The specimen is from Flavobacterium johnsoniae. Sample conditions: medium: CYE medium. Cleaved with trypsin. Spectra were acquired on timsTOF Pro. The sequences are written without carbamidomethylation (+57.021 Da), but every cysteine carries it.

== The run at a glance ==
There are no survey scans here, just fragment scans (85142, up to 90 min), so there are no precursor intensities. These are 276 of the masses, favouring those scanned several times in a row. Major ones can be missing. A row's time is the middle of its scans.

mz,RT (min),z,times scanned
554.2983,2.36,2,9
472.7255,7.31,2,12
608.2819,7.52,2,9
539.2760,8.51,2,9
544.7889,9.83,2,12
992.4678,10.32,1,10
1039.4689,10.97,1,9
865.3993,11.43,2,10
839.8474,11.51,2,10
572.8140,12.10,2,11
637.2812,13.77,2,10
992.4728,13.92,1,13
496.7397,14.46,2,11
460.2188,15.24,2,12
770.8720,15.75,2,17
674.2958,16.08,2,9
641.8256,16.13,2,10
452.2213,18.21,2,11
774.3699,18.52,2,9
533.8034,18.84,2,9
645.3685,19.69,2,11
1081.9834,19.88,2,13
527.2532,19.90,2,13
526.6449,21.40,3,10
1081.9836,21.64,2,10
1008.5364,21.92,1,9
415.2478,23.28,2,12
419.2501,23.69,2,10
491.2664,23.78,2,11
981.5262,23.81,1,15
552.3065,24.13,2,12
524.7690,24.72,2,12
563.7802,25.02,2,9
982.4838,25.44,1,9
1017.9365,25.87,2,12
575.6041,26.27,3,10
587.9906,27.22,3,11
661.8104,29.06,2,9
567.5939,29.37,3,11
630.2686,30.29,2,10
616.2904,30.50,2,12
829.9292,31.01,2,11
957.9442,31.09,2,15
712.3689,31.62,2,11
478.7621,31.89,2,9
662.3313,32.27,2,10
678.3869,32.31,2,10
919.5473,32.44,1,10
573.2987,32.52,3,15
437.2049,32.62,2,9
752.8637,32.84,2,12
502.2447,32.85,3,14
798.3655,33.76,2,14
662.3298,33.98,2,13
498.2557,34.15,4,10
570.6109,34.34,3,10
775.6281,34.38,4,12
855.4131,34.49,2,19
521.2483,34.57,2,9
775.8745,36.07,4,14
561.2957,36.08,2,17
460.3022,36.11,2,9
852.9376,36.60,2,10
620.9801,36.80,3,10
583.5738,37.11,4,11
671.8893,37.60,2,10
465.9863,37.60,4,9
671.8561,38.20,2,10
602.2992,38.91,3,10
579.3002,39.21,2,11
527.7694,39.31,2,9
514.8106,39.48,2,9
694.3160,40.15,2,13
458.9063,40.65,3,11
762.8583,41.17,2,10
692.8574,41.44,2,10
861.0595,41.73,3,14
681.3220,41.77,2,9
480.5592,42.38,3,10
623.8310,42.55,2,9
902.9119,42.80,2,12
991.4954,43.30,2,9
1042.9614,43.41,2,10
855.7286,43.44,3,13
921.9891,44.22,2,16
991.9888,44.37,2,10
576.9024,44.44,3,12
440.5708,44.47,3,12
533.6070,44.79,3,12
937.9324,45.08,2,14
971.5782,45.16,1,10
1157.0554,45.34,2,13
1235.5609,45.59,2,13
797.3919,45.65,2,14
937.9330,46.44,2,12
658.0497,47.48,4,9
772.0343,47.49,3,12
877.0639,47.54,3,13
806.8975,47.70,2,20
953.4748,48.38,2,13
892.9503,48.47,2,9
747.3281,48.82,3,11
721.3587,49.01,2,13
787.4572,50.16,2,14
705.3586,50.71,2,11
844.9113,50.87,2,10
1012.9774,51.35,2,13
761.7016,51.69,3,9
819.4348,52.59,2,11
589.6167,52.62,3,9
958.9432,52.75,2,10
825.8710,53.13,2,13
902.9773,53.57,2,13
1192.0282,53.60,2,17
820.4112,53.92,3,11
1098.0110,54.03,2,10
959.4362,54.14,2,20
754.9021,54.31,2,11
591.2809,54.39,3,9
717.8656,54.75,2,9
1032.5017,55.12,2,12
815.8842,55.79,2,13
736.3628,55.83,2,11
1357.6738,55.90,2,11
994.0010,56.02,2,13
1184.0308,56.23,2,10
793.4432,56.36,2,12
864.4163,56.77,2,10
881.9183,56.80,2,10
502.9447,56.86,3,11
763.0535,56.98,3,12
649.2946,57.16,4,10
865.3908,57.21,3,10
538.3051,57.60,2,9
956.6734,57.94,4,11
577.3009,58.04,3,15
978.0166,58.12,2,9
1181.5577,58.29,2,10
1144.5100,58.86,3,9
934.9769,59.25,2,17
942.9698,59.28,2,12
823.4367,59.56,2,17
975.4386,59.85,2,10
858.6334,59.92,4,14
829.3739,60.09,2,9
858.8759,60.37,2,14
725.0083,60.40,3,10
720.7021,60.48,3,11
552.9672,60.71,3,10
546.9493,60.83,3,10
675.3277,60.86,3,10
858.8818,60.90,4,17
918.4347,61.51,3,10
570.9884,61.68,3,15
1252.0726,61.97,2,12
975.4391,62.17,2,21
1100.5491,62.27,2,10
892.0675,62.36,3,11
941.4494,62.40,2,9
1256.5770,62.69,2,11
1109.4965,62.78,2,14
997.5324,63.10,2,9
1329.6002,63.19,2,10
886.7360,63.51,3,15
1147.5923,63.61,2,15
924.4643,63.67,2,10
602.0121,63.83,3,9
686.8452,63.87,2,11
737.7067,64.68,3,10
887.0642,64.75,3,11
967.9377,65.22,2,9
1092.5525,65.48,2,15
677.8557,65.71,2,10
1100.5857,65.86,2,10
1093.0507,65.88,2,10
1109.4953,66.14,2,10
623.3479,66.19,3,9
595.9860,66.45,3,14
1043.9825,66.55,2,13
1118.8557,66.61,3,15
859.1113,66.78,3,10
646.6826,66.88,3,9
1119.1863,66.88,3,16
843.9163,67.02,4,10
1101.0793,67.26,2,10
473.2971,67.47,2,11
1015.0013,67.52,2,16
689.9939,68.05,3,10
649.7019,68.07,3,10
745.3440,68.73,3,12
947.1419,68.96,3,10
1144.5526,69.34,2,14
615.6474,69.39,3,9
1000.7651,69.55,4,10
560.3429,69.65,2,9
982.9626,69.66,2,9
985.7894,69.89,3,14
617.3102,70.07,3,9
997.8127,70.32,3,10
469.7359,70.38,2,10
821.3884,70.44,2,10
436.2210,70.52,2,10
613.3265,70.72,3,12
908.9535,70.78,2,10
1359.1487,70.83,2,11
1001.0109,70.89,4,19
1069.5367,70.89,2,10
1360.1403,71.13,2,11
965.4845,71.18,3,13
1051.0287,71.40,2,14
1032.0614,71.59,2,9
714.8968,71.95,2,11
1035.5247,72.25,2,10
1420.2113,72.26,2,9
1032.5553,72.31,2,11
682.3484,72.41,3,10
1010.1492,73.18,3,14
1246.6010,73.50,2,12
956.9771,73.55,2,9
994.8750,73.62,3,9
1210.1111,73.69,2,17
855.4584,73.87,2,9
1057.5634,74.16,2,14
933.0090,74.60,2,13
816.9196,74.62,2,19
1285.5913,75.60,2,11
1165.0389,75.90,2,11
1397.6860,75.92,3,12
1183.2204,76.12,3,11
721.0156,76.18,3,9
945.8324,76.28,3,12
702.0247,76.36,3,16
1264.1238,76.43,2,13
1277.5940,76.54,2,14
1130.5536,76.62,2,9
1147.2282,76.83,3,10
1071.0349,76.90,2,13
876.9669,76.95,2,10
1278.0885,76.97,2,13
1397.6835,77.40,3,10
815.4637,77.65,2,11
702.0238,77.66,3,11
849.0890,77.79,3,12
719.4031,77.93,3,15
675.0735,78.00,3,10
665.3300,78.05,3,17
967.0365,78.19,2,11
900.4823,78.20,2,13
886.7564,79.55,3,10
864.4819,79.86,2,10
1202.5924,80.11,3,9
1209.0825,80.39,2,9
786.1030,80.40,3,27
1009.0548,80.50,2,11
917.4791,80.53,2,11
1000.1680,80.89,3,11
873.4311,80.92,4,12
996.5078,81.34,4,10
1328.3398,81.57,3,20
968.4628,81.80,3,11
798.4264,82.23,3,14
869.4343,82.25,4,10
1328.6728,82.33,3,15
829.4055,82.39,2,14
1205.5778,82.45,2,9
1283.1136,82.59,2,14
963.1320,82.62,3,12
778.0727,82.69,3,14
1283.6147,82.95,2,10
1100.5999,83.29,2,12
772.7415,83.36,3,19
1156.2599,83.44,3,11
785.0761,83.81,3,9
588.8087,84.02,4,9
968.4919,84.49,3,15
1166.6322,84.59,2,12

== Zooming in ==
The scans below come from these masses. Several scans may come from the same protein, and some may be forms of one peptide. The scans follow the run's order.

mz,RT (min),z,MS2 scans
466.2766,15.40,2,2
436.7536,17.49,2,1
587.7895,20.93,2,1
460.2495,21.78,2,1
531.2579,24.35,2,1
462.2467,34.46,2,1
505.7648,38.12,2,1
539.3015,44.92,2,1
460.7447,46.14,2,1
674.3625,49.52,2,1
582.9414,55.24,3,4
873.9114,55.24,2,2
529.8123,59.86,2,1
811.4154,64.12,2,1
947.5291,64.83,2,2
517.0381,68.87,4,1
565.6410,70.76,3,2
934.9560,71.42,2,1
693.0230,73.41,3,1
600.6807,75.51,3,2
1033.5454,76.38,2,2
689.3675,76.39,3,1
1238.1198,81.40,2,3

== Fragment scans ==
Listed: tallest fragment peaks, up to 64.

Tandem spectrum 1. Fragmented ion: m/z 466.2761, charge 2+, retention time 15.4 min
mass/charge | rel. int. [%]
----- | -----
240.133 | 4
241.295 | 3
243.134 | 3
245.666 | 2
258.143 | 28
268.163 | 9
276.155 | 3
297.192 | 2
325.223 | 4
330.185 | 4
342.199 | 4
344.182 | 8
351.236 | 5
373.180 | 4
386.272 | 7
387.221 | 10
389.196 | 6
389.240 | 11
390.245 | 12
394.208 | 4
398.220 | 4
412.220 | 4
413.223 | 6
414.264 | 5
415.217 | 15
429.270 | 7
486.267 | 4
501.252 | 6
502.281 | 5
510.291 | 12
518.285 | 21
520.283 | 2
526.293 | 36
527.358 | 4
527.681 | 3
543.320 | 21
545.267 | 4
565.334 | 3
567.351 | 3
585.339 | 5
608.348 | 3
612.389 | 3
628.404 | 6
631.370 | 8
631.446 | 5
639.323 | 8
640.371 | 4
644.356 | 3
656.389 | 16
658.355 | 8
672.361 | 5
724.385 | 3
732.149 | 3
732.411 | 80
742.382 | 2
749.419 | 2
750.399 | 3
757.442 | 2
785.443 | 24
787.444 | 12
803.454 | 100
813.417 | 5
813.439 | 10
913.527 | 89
Rank 1: KATLEIEK
ID confidence: confident, 99%
Source protein: Histone H1 (BKM63_20470, A0A1J7BNQ1)
Marked peaks: y7 at 803.454; y6 at 732.411; b5-17 at 526.293; y2-18 at 258.143; b7 at 785.443; b5 at 543.320; y4 at 518.285; b6 at 656.389; internal ATLE at 415.217; y3 at 389.240; y5 at 631.370; internal TLE at 344.182; a6 at 628.404; y4-17 at 501.252; b4 at 414.264; y2 at 276.155; internal LE at 243.134; a7 at 757.442

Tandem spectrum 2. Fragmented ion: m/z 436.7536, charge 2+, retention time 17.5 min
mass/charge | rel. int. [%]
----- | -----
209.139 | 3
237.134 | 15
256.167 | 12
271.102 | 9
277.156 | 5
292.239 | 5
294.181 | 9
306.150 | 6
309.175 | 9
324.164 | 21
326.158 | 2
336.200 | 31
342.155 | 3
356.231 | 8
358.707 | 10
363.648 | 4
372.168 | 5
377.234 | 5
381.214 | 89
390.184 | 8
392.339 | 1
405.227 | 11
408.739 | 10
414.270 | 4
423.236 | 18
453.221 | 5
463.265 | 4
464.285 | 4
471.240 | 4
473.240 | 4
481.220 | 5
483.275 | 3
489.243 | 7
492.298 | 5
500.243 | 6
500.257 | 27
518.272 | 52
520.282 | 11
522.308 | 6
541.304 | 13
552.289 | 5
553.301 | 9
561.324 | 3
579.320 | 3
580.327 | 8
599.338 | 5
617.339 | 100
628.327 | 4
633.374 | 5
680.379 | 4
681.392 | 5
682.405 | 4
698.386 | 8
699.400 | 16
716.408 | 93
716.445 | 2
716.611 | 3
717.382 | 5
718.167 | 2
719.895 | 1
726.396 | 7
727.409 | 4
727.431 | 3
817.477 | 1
Rank 1: GVVVHSFK
ID confidence: confident, 99%
Source protein: Polyphosphate kinase-2-related domain-containing protein (Fjoh_5030, A5F9T8)
Marked peaks: y5 at 617.339; y6 at 716.408; y3 at 381.214; y4 at 518.272; y4-18 at 500.257; internal VHS at 324.164; internal VVHS at 423.236; internal VH at 237.134; b3 at 256.167; y6(2+) at 358.707; y5(2+) at 309.175; y2 at 294.181; b7 at 726.396; internal HSF at 372.168; y2-17 at 277.156; y5-18 at 599.338; b5 at 492.298; internal VH-28 at 209.139; b6 at 579.320

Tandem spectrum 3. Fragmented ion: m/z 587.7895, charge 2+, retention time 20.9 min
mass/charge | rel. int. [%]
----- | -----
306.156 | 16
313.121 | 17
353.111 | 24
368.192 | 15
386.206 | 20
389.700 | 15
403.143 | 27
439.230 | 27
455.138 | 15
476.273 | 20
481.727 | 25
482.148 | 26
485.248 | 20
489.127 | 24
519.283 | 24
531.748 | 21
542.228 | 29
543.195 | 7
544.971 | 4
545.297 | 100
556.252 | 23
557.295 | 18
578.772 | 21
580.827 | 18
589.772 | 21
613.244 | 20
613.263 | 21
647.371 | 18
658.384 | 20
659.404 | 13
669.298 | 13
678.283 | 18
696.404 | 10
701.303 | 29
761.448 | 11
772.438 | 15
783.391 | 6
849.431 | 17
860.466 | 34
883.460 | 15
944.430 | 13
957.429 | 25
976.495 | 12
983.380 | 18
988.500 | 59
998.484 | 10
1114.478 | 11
Rank 1: ADESNLAVAER
ID confidence: confident, 99%
Source protein: Glutamate synthase (NADH) small subunit (SAMN05444388_106101, A0A1M5PXA3)
Marked peaks: y5 at 545.297; y9 at 988.500; b7 at 701.303; b4 at 403.143; parent-18(2+) at 578.772; b6-17 at 613.244; y6 at 658.384

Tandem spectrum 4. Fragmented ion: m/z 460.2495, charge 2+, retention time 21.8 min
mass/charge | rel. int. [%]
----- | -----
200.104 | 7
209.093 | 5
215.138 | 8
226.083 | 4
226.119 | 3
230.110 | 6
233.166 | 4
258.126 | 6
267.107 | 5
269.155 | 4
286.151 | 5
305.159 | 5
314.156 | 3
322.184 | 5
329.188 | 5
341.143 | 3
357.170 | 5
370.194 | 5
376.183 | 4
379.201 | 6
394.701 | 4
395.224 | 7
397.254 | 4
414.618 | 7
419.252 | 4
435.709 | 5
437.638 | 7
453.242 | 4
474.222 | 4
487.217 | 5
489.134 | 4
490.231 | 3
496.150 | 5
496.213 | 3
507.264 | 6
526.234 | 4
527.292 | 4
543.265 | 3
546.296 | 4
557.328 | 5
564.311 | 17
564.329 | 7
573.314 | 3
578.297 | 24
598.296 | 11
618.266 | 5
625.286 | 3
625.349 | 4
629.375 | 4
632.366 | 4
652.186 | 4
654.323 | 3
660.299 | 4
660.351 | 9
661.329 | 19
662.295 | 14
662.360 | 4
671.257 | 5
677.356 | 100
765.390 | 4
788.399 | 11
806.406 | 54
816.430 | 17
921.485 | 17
Rank 1: IEVAQTMK
ID confidence: confident, 99%
Source protein: 2-dehydro-3-deoxyphosphogluconate aldolase / (4S)-4-hydroxy-2-oxoglutarate aldolase (SAMN05444388_10715, A0A1M6YIA2)
Marked peaks: y6 at 677.356; y7 at 806.406; y5 at 578.297; y7-18 at 788.399; y6-17 at 660.351; a2 at 215.138; b4-18 at 395.224; internal AQ at 200.104; y3 at 379.201; y4 at 507.264; y7-18(2+) at 394.701; y4-17 at 490.231

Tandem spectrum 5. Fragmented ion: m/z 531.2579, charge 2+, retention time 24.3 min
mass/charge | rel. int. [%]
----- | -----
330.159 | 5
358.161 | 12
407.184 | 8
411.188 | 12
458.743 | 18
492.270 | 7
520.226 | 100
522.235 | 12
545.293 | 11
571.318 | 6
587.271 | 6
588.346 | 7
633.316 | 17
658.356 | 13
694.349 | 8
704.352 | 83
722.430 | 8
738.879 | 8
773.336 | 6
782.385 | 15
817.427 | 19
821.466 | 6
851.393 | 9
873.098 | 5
Rank 1: EDIAIACNR
ID confidence: confident, 99%
Source protein: 2-dehydro-3-deoxyphosphogluconate aldolase / (4S)-4-hydroxy-2-oxoglutarate aldolase (SAMN05444388_10715, A0A1M6YIA2)
Marked peaks: y4 at 520.226; y6 at 704.352; y7 at 817.427; y5 at 633.316; b4-18 at 411.188; b3 at 358.161; b7 at 773.336; a3 at 330.159

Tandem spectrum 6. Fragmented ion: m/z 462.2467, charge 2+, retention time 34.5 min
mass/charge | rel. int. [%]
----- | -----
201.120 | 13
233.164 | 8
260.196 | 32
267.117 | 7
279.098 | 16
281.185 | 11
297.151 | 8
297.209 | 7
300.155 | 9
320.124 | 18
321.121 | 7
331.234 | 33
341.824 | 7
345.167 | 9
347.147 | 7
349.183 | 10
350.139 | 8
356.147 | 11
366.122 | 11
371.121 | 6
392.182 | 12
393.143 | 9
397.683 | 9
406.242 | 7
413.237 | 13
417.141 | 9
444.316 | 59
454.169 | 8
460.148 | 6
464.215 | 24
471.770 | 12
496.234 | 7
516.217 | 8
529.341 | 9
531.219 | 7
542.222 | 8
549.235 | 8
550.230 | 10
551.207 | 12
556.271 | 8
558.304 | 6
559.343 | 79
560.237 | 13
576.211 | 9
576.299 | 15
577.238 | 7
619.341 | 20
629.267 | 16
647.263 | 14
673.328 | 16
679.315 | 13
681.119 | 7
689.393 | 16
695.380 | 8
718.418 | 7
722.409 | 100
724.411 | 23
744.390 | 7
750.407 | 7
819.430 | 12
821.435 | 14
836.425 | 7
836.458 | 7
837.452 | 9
Rank 1: SNYDIAIK
ID confidence: confident, 99%
Source protein: Phytoene dehydrogenase-related protein (Fjoh_0057, A5FNX2)
Marked peaks: y6 at 722.409; y5 at 559.343; y4 at 444.316; y3 at 331.234; y2 at 260.196; b6-17 at 647.263; internal DIAI at 413.237; y7-17 at 819.430; internal YDI at 392.182; internal DIA at 300.155; internal NYD at 393.143; y7 at 836.458

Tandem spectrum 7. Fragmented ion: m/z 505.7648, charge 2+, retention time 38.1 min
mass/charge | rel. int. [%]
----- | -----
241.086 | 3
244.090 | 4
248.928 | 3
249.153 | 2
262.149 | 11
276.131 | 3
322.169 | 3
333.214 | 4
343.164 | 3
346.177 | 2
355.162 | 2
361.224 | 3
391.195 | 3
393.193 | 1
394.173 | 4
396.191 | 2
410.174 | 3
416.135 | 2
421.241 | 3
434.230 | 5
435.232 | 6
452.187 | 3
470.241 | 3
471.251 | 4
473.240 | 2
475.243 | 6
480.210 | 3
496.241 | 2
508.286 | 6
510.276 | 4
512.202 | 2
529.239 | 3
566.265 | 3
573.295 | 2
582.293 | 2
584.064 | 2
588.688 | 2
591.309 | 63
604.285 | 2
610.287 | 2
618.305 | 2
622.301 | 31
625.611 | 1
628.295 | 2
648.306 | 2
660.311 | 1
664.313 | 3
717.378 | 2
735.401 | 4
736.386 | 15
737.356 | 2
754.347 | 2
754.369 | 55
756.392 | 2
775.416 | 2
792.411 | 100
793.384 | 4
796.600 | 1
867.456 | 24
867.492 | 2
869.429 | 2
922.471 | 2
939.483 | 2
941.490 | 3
Rank 1: AFGLDSSSVK
ID confidence: confident, 98%
Source protein: Probable potassium transport system protein Kup (kup, A5FAI5)
Marked peaks: y8 at 792.411; y6 at 622.301; y3 at 333.214; y7 at 735.401; b3 at 276.131; y9(2+) at 470.241; y7-18 at 717.378; y9 at 939.483; y6-18 at 604.285; b7-18 at 660.311
Likely also present: AALYSLESR, charge 2, m/z 505.27; its peaks: y2 at 262.149; y3 at 391.195; y5 at 591.309; y6 at 754.369; y7 at 867.456

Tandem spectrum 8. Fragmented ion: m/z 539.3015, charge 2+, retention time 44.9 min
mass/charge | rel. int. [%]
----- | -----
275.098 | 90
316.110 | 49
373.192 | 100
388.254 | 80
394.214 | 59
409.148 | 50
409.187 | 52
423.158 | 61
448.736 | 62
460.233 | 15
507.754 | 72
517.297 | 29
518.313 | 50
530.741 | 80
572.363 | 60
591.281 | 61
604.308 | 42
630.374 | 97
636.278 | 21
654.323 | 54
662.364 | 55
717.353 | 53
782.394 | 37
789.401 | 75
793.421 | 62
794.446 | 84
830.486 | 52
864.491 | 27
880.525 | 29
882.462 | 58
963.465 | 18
Rank 1: GGVAYIEIQK
ID confidence: fairly confident, 90%
Source protein: Hypothetical lipoprotein (Fjoh_2679, A5FGG2)
Marked peaks: y5 at 630.374; y3 at 388.254; y4 at 517.297; y7 at 864.491

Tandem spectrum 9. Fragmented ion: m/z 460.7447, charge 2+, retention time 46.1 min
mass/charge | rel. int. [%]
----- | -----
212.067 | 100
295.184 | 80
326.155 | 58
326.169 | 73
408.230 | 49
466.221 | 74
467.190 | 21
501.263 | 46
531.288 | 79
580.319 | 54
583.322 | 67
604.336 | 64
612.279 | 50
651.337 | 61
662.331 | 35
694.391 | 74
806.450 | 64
Rank 1: NNIIGDFK
ID confidence: fairly confident, 90%
Source protein: Probable potassium transport system protein Kup (kup, A5FAI5)
Marked peaks: b2-17 at 212.067; y4 at 466.221; y7 at 806.450

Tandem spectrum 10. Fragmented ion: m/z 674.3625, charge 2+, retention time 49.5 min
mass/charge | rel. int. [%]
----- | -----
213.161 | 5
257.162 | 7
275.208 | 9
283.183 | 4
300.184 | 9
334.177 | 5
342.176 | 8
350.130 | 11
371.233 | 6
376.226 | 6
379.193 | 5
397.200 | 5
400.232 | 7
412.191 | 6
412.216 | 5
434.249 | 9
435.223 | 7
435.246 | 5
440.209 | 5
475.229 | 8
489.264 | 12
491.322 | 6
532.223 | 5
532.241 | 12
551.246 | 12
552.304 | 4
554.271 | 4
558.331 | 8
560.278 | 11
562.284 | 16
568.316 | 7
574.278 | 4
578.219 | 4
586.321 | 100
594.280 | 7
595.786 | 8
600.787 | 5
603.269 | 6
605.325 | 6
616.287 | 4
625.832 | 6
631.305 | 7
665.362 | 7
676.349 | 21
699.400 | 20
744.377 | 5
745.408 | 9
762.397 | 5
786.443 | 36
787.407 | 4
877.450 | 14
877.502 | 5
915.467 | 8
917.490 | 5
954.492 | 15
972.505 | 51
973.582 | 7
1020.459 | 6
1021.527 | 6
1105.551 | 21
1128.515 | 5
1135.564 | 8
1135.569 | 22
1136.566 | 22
Rank 1: VLYGESIPDQVK
ID confidence: confident, 99%
Source protein: Glutamate synthase (NADH) small subunit (SAMN05444388_106101, A0A1M5PXA3)
Marked peaks: y5 at 586.321; y9 at 972.505; y7 at 786.443; y6 at 699.400; b5 at 562.284; y9-18 at 954.492; y4 at 489.264; y10 at 1135.564; y8 at 915.467; parent-18(2+) at 665.362; y5-18 at 568.316; b6-18 at 631.305; b3 at 376.226; internal LYG at 334.177; b2 at 213.161; b7 at 762.397

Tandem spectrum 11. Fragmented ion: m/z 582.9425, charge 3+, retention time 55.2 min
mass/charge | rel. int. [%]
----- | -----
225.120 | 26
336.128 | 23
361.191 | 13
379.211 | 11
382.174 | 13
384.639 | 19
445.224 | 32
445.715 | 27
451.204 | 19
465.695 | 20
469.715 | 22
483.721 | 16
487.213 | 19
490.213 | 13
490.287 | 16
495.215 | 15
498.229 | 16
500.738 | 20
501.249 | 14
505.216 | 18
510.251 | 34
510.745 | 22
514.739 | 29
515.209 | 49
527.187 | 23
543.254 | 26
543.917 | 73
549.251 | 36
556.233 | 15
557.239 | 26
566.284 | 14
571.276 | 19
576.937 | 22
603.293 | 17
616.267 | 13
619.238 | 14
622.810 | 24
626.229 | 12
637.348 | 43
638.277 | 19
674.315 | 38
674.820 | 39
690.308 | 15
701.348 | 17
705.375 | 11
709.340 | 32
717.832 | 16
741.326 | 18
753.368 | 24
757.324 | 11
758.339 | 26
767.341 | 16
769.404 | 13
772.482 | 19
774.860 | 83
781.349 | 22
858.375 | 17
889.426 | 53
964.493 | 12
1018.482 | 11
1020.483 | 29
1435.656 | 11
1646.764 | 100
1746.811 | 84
Rank 1: TPNSSELEHDYLWR
ID confidence: confident, 99%
Source protein: Polyphosphate kinase-2-related domain-containing protein (Fjoh_5030, A5F9T8)
Marked peaks: parent at 1746.811; y12(2+) at 774.860; y6 at 889.426; internal PNSSE at 515.209; y4 at 637.348; y10(2+) 13C at 674.820; y10(2+) at 674.315; y6(2+) at 445.224; parent-18(3+) at 576.937; y7-18(2+) at 500.738; b5 at 487.213; b8 at 858.375; y11(2+) at 717.832; b9(2+) at 498.229; y8(2+) at 566.284; y2 at 361.191; b6 at 616.267; b4-18 at 382.174; y7 at 1018.482

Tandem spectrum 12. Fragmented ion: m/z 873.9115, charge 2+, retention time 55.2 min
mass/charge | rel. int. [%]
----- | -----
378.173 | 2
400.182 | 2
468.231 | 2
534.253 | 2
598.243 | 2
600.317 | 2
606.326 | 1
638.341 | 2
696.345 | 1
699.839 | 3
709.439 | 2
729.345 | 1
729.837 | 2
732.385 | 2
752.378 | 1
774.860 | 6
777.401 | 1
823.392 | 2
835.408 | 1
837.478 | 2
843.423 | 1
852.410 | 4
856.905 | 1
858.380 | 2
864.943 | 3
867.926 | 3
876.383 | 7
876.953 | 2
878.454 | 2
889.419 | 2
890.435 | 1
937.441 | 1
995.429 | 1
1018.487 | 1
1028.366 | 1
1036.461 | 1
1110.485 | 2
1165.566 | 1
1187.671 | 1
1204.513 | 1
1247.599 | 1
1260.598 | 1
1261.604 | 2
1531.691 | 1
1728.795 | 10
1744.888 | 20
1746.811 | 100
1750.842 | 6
Same neutral mass as scan 11, at another charge and at about the same time. The peaks in common include scan 11's b8, y6, y7 and y12(2+).
Rank 1: TPNSSELEHDYLWR
ID confidence: fairly confident, 90%
Source protein: Polyphosphate kinase-2-related domain-containing protein (Fjoh_5030, A5F9T8)
Marked peaks: parent at 1746.811; y12(2+) at 774.860; b10 at 1110.485; y13(2+) at 823.392; b4 at 400.182; y6 at 889.419; b8 at 858.380; b6-18 at 598.243; y9 13C at 1261.604; y12-17 at 1531.691; b7 at 729.345; b9 at 995.429; y7 at 1018.487; y9 at 1260.598; y5 at 752.378

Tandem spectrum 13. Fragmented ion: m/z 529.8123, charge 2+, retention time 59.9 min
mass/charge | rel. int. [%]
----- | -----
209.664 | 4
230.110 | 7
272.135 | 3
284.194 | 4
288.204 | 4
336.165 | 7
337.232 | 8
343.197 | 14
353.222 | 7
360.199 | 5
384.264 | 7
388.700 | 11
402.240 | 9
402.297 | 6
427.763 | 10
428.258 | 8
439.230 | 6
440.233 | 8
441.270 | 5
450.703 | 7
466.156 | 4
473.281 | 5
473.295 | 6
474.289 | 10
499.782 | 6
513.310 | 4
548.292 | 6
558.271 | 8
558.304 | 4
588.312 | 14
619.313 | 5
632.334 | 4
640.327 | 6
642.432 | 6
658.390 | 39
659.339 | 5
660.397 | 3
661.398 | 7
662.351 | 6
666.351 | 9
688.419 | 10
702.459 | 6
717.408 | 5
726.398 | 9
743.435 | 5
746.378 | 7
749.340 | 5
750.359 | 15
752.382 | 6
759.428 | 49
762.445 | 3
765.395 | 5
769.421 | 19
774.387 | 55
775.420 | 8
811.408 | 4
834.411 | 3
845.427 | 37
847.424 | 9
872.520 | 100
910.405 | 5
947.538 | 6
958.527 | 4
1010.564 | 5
Rank 1: SVLTQELLR
ID confidence: fairly confident, 95%
Source protein: Uncharacterized protein (SAMN05444388_111126, A0A1M5TGS5)
Marked peaks: y7 at 872.520; y6 at 759.428; y5 at 658.390; internal LTQ at 343.197; y7-18(2+) at 427.763; y7-17(2+) at 428.258; y3-17 at 384.264; b6-18 at 640.327; y4-17 at 513.310; y2 at 288.204

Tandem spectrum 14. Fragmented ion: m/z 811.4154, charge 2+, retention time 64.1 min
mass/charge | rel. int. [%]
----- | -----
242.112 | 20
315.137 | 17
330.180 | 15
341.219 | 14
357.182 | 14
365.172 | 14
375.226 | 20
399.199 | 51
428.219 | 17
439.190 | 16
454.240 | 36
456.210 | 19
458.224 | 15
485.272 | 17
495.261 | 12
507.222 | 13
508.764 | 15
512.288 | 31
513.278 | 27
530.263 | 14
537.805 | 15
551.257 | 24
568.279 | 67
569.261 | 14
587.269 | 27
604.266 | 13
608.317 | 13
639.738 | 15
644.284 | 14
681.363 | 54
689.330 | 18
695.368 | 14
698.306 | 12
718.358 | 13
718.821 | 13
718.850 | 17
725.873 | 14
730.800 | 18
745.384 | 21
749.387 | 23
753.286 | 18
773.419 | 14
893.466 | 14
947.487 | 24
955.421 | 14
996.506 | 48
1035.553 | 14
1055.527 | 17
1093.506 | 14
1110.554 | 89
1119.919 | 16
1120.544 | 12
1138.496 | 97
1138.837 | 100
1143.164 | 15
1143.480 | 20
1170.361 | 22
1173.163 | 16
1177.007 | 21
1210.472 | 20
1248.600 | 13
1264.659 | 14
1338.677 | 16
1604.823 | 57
Rank 1: AVNNINSEVINALNH
ID confidence: fairly confident, 90%
Source protein: Candidate beta-glycosidase Glycoside hydrolase family 2 (Fjoh_2024, A5FIB5)
Marked peaks: y10 at 1110.554; y5 at 568.279; y6 at 681.363; b4 at 399.199; y9 at 996.506; y4 at 454.240; b5 at 512.288; y5-17 at 551.257; y10-17 at 1093.506; b6-18 at 608.317; b5-17 at 495.261

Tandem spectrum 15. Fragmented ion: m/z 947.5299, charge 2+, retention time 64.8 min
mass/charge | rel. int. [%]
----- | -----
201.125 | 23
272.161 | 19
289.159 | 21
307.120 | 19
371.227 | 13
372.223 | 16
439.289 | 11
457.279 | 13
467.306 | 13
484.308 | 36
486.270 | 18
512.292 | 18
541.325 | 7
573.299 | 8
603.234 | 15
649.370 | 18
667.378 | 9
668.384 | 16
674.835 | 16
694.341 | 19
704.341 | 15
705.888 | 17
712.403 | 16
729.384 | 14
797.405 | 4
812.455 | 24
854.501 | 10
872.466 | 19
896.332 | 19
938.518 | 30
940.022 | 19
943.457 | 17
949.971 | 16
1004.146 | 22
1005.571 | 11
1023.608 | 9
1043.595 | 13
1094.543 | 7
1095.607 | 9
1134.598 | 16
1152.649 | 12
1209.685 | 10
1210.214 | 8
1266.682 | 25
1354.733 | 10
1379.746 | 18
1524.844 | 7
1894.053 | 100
Rank 1: TVAVIGSGPAGLAAAQQLNR
ID confidence: fairly confident, 90%
Source protein: Glutamate synthase (NADH) small subunit (SAMN05444388_106101, A0A1M5PXA3)
Marked peaks: parent at 1894.053; b5 at 484.308; parent-18(2+) at 938.518; y13 at 1266.682; b2 at 201.125; y2 at 289.159; b3 at 272.161; y4-18 at 512.292; y15(2+) at 705.888; b4 at 371.227; b12-18 at 1005.571; y12 at 1209.685; b8-18 at 667.378; y11-17 at 1095.607; b6 at 541.325

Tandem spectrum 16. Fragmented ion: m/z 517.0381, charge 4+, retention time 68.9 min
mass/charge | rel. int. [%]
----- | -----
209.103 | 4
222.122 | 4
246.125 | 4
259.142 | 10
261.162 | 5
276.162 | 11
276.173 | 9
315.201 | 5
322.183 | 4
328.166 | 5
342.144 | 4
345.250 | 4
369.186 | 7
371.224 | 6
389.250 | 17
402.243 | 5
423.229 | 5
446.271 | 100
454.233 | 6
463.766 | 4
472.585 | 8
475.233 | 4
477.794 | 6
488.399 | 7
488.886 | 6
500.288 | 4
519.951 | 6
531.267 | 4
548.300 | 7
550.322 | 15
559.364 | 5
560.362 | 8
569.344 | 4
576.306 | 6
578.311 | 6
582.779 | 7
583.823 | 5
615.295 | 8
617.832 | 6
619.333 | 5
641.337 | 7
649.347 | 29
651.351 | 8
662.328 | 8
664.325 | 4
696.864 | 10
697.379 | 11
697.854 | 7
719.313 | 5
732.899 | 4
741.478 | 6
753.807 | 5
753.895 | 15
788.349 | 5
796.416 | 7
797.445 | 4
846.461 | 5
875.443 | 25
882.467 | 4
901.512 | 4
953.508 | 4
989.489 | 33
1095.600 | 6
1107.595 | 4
Rank 1: IEKFPMVLHAPENIGLTR
ID confidence: confident, 99%
Source protein: Probable potassium transport system protein Kup (kup, A5FAI5)
Marked peaks: y4 at 446.271; internal PMVLHA at 649.347; y3 at 389.250; b13(2+) at 753.895; y2 at 276.162; b12(2+) at 696.864; y2-17 at 259.142; y17(3+) at 651.351; b9(2+) at 548.300; b3 at 371.224; internal PMVLH at 578.311; b9 at 1095.600; internal PMV at 328.166; y5 at 559.364; b10(2+) at 583.823; b7(2+) at 423.229; b4-18 at 500.288; y8-17 at 882.467; internal FPMV at 475.233; y9-17 at 953.508; y10 at 1107.595

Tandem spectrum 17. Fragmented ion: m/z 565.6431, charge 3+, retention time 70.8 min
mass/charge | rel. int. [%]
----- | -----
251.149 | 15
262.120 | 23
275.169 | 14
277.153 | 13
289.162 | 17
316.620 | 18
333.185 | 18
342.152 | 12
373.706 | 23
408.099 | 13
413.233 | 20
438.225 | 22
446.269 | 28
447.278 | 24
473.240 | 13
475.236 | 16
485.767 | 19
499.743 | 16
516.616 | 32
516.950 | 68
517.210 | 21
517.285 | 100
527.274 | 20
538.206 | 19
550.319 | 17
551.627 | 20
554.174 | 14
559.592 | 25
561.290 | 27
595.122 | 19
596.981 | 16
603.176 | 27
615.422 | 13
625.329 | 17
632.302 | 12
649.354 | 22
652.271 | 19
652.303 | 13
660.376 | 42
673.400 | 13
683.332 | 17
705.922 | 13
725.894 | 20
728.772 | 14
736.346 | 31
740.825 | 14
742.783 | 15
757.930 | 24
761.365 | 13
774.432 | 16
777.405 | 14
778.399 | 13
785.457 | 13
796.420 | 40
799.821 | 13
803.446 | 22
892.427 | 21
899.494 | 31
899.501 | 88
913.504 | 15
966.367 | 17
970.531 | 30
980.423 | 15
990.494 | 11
Rank 1: FPMVLHAPENIGLTR
ID confidence: confident, 99%
Source protein: Probable potassium transport system protein Kup (kup, A5FAI5)
Marked peaks: y12(2+) at 660.376; b7 at 796.420; y14(3+) at 516.616; y8 at 899.494; y9 at 970.531; y4 at 446.269; y13(2+) at 725.894; y9(2+) at 485.767; b11(2+) at 625.329; b4 at 475.236; y14(2+) at 774.432; y6 at 673.400; b7-18 at 778.399

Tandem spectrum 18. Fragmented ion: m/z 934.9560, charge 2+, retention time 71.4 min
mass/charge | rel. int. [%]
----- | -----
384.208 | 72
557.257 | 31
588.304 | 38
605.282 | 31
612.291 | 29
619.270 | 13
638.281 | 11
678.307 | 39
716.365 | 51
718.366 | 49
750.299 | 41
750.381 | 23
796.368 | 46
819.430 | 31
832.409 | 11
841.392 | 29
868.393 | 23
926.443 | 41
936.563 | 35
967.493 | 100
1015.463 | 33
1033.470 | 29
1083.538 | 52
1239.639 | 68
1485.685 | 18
Rank 1: GLNVMDTTAFTLSQENK
ID confidence: fairly confident, 90%
Source protein: Uridylate kinase (pyrH, A0A1M5TEC9)
Marked peaks: y11 at 1239.639; y6 at 718.366; parent-17(2+) at 926.443; y5 at 605.282; y7 at 819.430; b6-18 at 612.291; y15-17(2+) at 841.392; b10-17 at 1033.470; y13 at 1485.685

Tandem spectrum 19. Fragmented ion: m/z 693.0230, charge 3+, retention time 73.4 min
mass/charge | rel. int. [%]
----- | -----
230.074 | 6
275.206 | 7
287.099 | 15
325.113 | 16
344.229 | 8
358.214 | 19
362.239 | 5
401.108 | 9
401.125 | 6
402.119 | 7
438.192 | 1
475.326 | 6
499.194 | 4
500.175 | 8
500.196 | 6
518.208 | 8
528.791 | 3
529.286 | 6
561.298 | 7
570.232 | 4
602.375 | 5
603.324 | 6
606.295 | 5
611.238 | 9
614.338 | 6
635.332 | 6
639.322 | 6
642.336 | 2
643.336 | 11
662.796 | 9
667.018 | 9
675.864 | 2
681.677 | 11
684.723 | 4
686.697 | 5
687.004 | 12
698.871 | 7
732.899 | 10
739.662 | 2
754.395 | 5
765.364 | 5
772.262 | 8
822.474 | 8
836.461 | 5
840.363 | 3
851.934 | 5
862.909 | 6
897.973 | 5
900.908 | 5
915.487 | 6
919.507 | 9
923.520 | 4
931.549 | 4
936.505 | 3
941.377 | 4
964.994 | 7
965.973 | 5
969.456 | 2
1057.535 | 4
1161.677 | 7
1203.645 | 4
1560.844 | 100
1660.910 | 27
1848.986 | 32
Rank 1: DNGMVPLFFHSDIELSKK
ID confidence: confident, 99%
Source protein: 2-dehydro-3-deoxyphosphogluconate aldolase / (4S)-4-hydroxy-2-oxoglutarate aldolase (SAMN05444388_10715, A0A1M6YIA2)
Marked peaks: y13 at 1560.844; internal PLF at 358.214; b3 at 287.099; parent-18(3+) at 687.004; b4-17 at 401.108; y8 at 919.507; y3-18 at 344.229; b5-17 at 500.175; y2 at 275.206; y16-18(2+) at 915.487; y4 at 475.326; b2 at 230.074; y3 at 362.239; b17(2+) at 965.973; y10 at 1203.645; b5-18 at 499.194; y9(2+) at 528.791; internal PLFFH at 642.336; y11(2+) at 675.864

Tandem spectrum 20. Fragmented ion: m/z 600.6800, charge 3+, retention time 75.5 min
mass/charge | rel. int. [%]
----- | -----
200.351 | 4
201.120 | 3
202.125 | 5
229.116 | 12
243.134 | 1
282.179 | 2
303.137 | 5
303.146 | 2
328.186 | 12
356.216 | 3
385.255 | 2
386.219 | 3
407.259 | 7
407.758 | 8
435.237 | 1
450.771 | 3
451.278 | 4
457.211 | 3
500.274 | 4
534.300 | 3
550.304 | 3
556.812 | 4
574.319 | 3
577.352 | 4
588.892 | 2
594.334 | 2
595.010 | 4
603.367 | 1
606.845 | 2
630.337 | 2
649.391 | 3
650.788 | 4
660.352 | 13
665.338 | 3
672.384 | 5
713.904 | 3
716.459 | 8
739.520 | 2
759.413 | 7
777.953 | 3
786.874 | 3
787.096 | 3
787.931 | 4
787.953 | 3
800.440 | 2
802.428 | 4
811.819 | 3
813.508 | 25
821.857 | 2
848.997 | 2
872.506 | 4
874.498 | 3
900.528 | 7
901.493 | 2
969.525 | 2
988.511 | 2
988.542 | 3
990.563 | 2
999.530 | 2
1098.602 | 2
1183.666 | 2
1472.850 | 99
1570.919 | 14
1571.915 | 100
Rank 1: DLVYRPGVSPLELITK
ID confidence: fairly confident, 90%
Source protein: Phytoene dehydrogenase-related protein (Fjoh_0057, A5FNX2)
Marked peaks: y14 at 1571.915; y13 at 1472.850; y7 at 813.508; b3 at 328.186; b2 at 229.116; y6 at 716.459; y8 at 900.528; y7(2+) at 407.259; parent-17(3+) at 595.010; y11(2+) at 577.352; y8(2+) at 450.771; a2 at 201.120; internal LEL at 356.216; y14-17(2+) at 777.953; b9-18 at 969.525; b5-17 at 630.337; internal LE at 243.134; y5 at 603.367

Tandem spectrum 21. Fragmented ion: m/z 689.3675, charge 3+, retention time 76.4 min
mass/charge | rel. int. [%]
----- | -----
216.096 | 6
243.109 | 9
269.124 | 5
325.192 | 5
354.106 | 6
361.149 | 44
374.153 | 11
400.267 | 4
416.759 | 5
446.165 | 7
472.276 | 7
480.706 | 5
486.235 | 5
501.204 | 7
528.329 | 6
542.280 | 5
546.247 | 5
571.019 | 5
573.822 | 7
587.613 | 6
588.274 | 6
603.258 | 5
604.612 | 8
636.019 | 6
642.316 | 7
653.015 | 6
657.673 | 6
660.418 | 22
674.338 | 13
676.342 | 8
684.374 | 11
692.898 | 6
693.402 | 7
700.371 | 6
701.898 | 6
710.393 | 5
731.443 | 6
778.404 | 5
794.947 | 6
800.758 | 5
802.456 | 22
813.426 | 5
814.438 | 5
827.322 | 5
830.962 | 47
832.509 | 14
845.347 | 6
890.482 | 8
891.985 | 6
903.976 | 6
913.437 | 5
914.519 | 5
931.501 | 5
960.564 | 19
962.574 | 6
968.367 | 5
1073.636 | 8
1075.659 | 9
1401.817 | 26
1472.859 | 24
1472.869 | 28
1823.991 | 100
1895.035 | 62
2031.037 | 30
Rank 1: GNAYGMANTLLQTAFLRPK
ID confidence: confident, 99%
Source protein: Phytoene dehydrogenase-related protein (Fjoh_0057, A5FNX2)
Marked peaks: y16 at 1823.991; y17 at 1895.035; y15(2+) at 830.962; y12 at 1401.817; y13 at 1472.859; y5 at 660.418; y14(2+) at 802.456; y8 at 960.564; y7 at 832.509; internal GMAN at 374.153; b3 at 243.109; y9 at 1073.636; b5-17 at 446.165; y12-17(2+) 13C at 693.402; y8-17(2+) at 472.276; y9-18(2+) at 528.329; y12-17(2+) at 692.898; y16-17(2+) at 903.976; internal NT at 216.096; y7(2+) at 416.759; y3 at 400.267

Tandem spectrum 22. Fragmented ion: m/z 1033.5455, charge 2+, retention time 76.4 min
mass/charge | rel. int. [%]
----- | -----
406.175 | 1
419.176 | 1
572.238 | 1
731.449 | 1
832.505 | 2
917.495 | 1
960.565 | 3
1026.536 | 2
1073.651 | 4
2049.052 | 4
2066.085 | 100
The same neutral mass as scan 21, at another charge and at about the same time. Shared peaks include that scan's y7, y8 and y9.
Rank 1: GNAYGMANTLLQTAFLRPK
ID confidence: fairly confident, 90%
Source protein: Phytoene dehydrogenase-related protein (Fjoh_0057, A5FNX2)
Marked peaks: parent at 2066.085; y9 at 1073.651; y8 at 960.565; y7 at 832.505; y6 at 731.449; b4 at 406.175

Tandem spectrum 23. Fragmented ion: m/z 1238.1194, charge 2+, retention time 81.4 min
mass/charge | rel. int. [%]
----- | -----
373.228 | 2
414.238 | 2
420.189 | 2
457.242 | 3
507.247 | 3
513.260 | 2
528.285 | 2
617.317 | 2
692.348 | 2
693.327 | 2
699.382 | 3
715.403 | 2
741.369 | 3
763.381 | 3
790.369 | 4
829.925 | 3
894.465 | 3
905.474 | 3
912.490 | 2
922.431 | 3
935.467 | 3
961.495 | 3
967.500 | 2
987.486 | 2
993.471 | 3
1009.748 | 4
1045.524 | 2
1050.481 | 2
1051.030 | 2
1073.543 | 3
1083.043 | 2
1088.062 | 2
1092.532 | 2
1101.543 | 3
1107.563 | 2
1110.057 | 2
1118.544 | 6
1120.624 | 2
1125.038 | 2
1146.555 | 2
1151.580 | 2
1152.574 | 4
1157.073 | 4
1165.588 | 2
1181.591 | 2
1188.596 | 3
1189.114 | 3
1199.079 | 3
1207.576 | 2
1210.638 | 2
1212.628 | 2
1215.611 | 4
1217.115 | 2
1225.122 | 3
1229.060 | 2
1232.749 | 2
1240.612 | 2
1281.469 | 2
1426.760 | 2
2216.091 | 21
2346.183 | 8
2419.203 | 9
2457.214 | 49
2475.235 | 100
Rank 1: none found

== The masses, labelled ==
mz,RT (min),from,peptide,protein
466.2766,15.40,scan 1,KATLEIEK,Histone H1 (A0A1J7BNQ1)
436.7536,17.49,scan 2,GVVVHSFK,Polyphosphate kinase-2-related domain-containing protein (A5F9T8)
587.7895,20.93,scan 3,ADESNLAVAER,Glutamate synthase (NADH) small subunit (A0A1M5PXA3)
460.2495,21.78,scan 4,IEVAQTMK,2-dehydro-3-deoxyphosphogluconate aldolase / (4S)-4-hydroxy-2-oxoglutarate aldolase (A0A1M6YIA2)
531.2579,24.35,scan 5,EDIAIACNR,2-dehydro-3-deoxyphosphogluconate aldolase / (4S)-4-hydroxy-2-oxoglutarate aldolase (A0A1M6YIA2)
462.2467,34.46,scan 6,SNYDIAIK,Phytoene dehydrogenase-related protein (A5FNX2)
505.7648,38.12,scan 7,AFGLDSSSVK,kup
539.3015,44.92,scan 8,GGVAYIEIQK,Hypothetical lipoprotein (A5FGG2)
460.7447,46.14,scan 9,NNIIGDFK,kup
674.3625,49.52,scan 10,VLYGESIPDQVK,Glutamate synthase (NADH) small subunit (A0A1M5PXA3)
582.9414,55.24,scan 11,TPNSSELEHDYLWR,Polyphosphate kinase-2-related domain-containing protein (A5F9T8)
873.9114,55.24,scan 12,TPNSSELEHDYLWR,Polyphosphate kinase-2-related domain-containing protein (A5F9T8)
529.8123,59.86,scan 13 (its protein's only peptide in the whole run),SVLTQELLR,Uncharacterized protein (A0A1M5TGS5) (rests on one peptide)
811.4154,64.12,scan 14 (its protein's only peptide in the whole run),AVNNINSEVINALNH,Candidate beta-glycosidase Glycoside hydrolase family 2 (A5FIB5) (rests on one peptide)
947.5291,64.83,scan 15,TVAVIGSGPAGLAAAQQLNR,Glutamate synthase (NADH) small subunit (A0A1M5PXA3)
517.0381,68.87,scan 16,IEKFPMVLHAPENIGLTR,kup
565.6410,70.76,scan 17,FPMVLHAPENIGLTR,kup
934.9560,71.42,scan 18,GLNVMDTTAFTLSQENK,pyrH
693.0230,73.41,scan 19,DNGMVPLFFHSDIELSKK,2-dehydro-3-deoxyphosphogluconate aldolase / (4S)-4-hydroxy-2-oxoglutarate aldolase (A0A1M6YIA2)
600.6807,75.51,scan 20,DLVYRPGVSPLELITK,Phytoene dehydrogenase-related protein (A5FNX2)
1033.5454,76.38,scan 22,GNAYGMANTLLQTAFLRPK,Phytoene dehydrogenase-related protein (A5FNX2)
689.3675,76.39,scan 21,GNAYGMANTLLQTAFLRPK,Phytoene dehydrogenase-related protein (A5FNX2)
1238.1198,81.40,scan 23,not assigned,-

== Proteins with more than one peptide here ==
- Scans 2, 11 and 12: 2 peptides of Polyphosphate kinase-2-related domain-containing protein (Fjoh_5030, A5F9T8). These scans cover residues 86-107 of its 292 residues.
- Scans 3, 10 and 15: 3 peptides of Glutamate synthase (NADH) small subunit (SAMN05444388_106101, A0A1M5PXA3). These scans cover residues 13-23, 145-164 and 266-277 of its 484 residues.
- Scans 4, 5 and 19: 3 peptides of 2-dehydro-3-deoxyphosphogluconate aldolase / (4S)-4-hydroxy-2-oxoglutarate aldolase (SAMN05444388_10715, A0A1M6YIA2). These scans cover residues 7-32 and 103-111 of its 222 residues.
- Scans 6, 20, 21 and 22: 3 peptides of Phytoene dehydrogenase-related protein (Fjoh_0057, A5FNX2). These scans cover residues 131-154 and 428-446 of its 488 residues.
- Scans 7, 9, 16 and 17: 4 peptides of Probable potassium transport system protein Kup (kup, A5FAI5). These scans cover residues 582-589 and 627-654 of its 657 residues.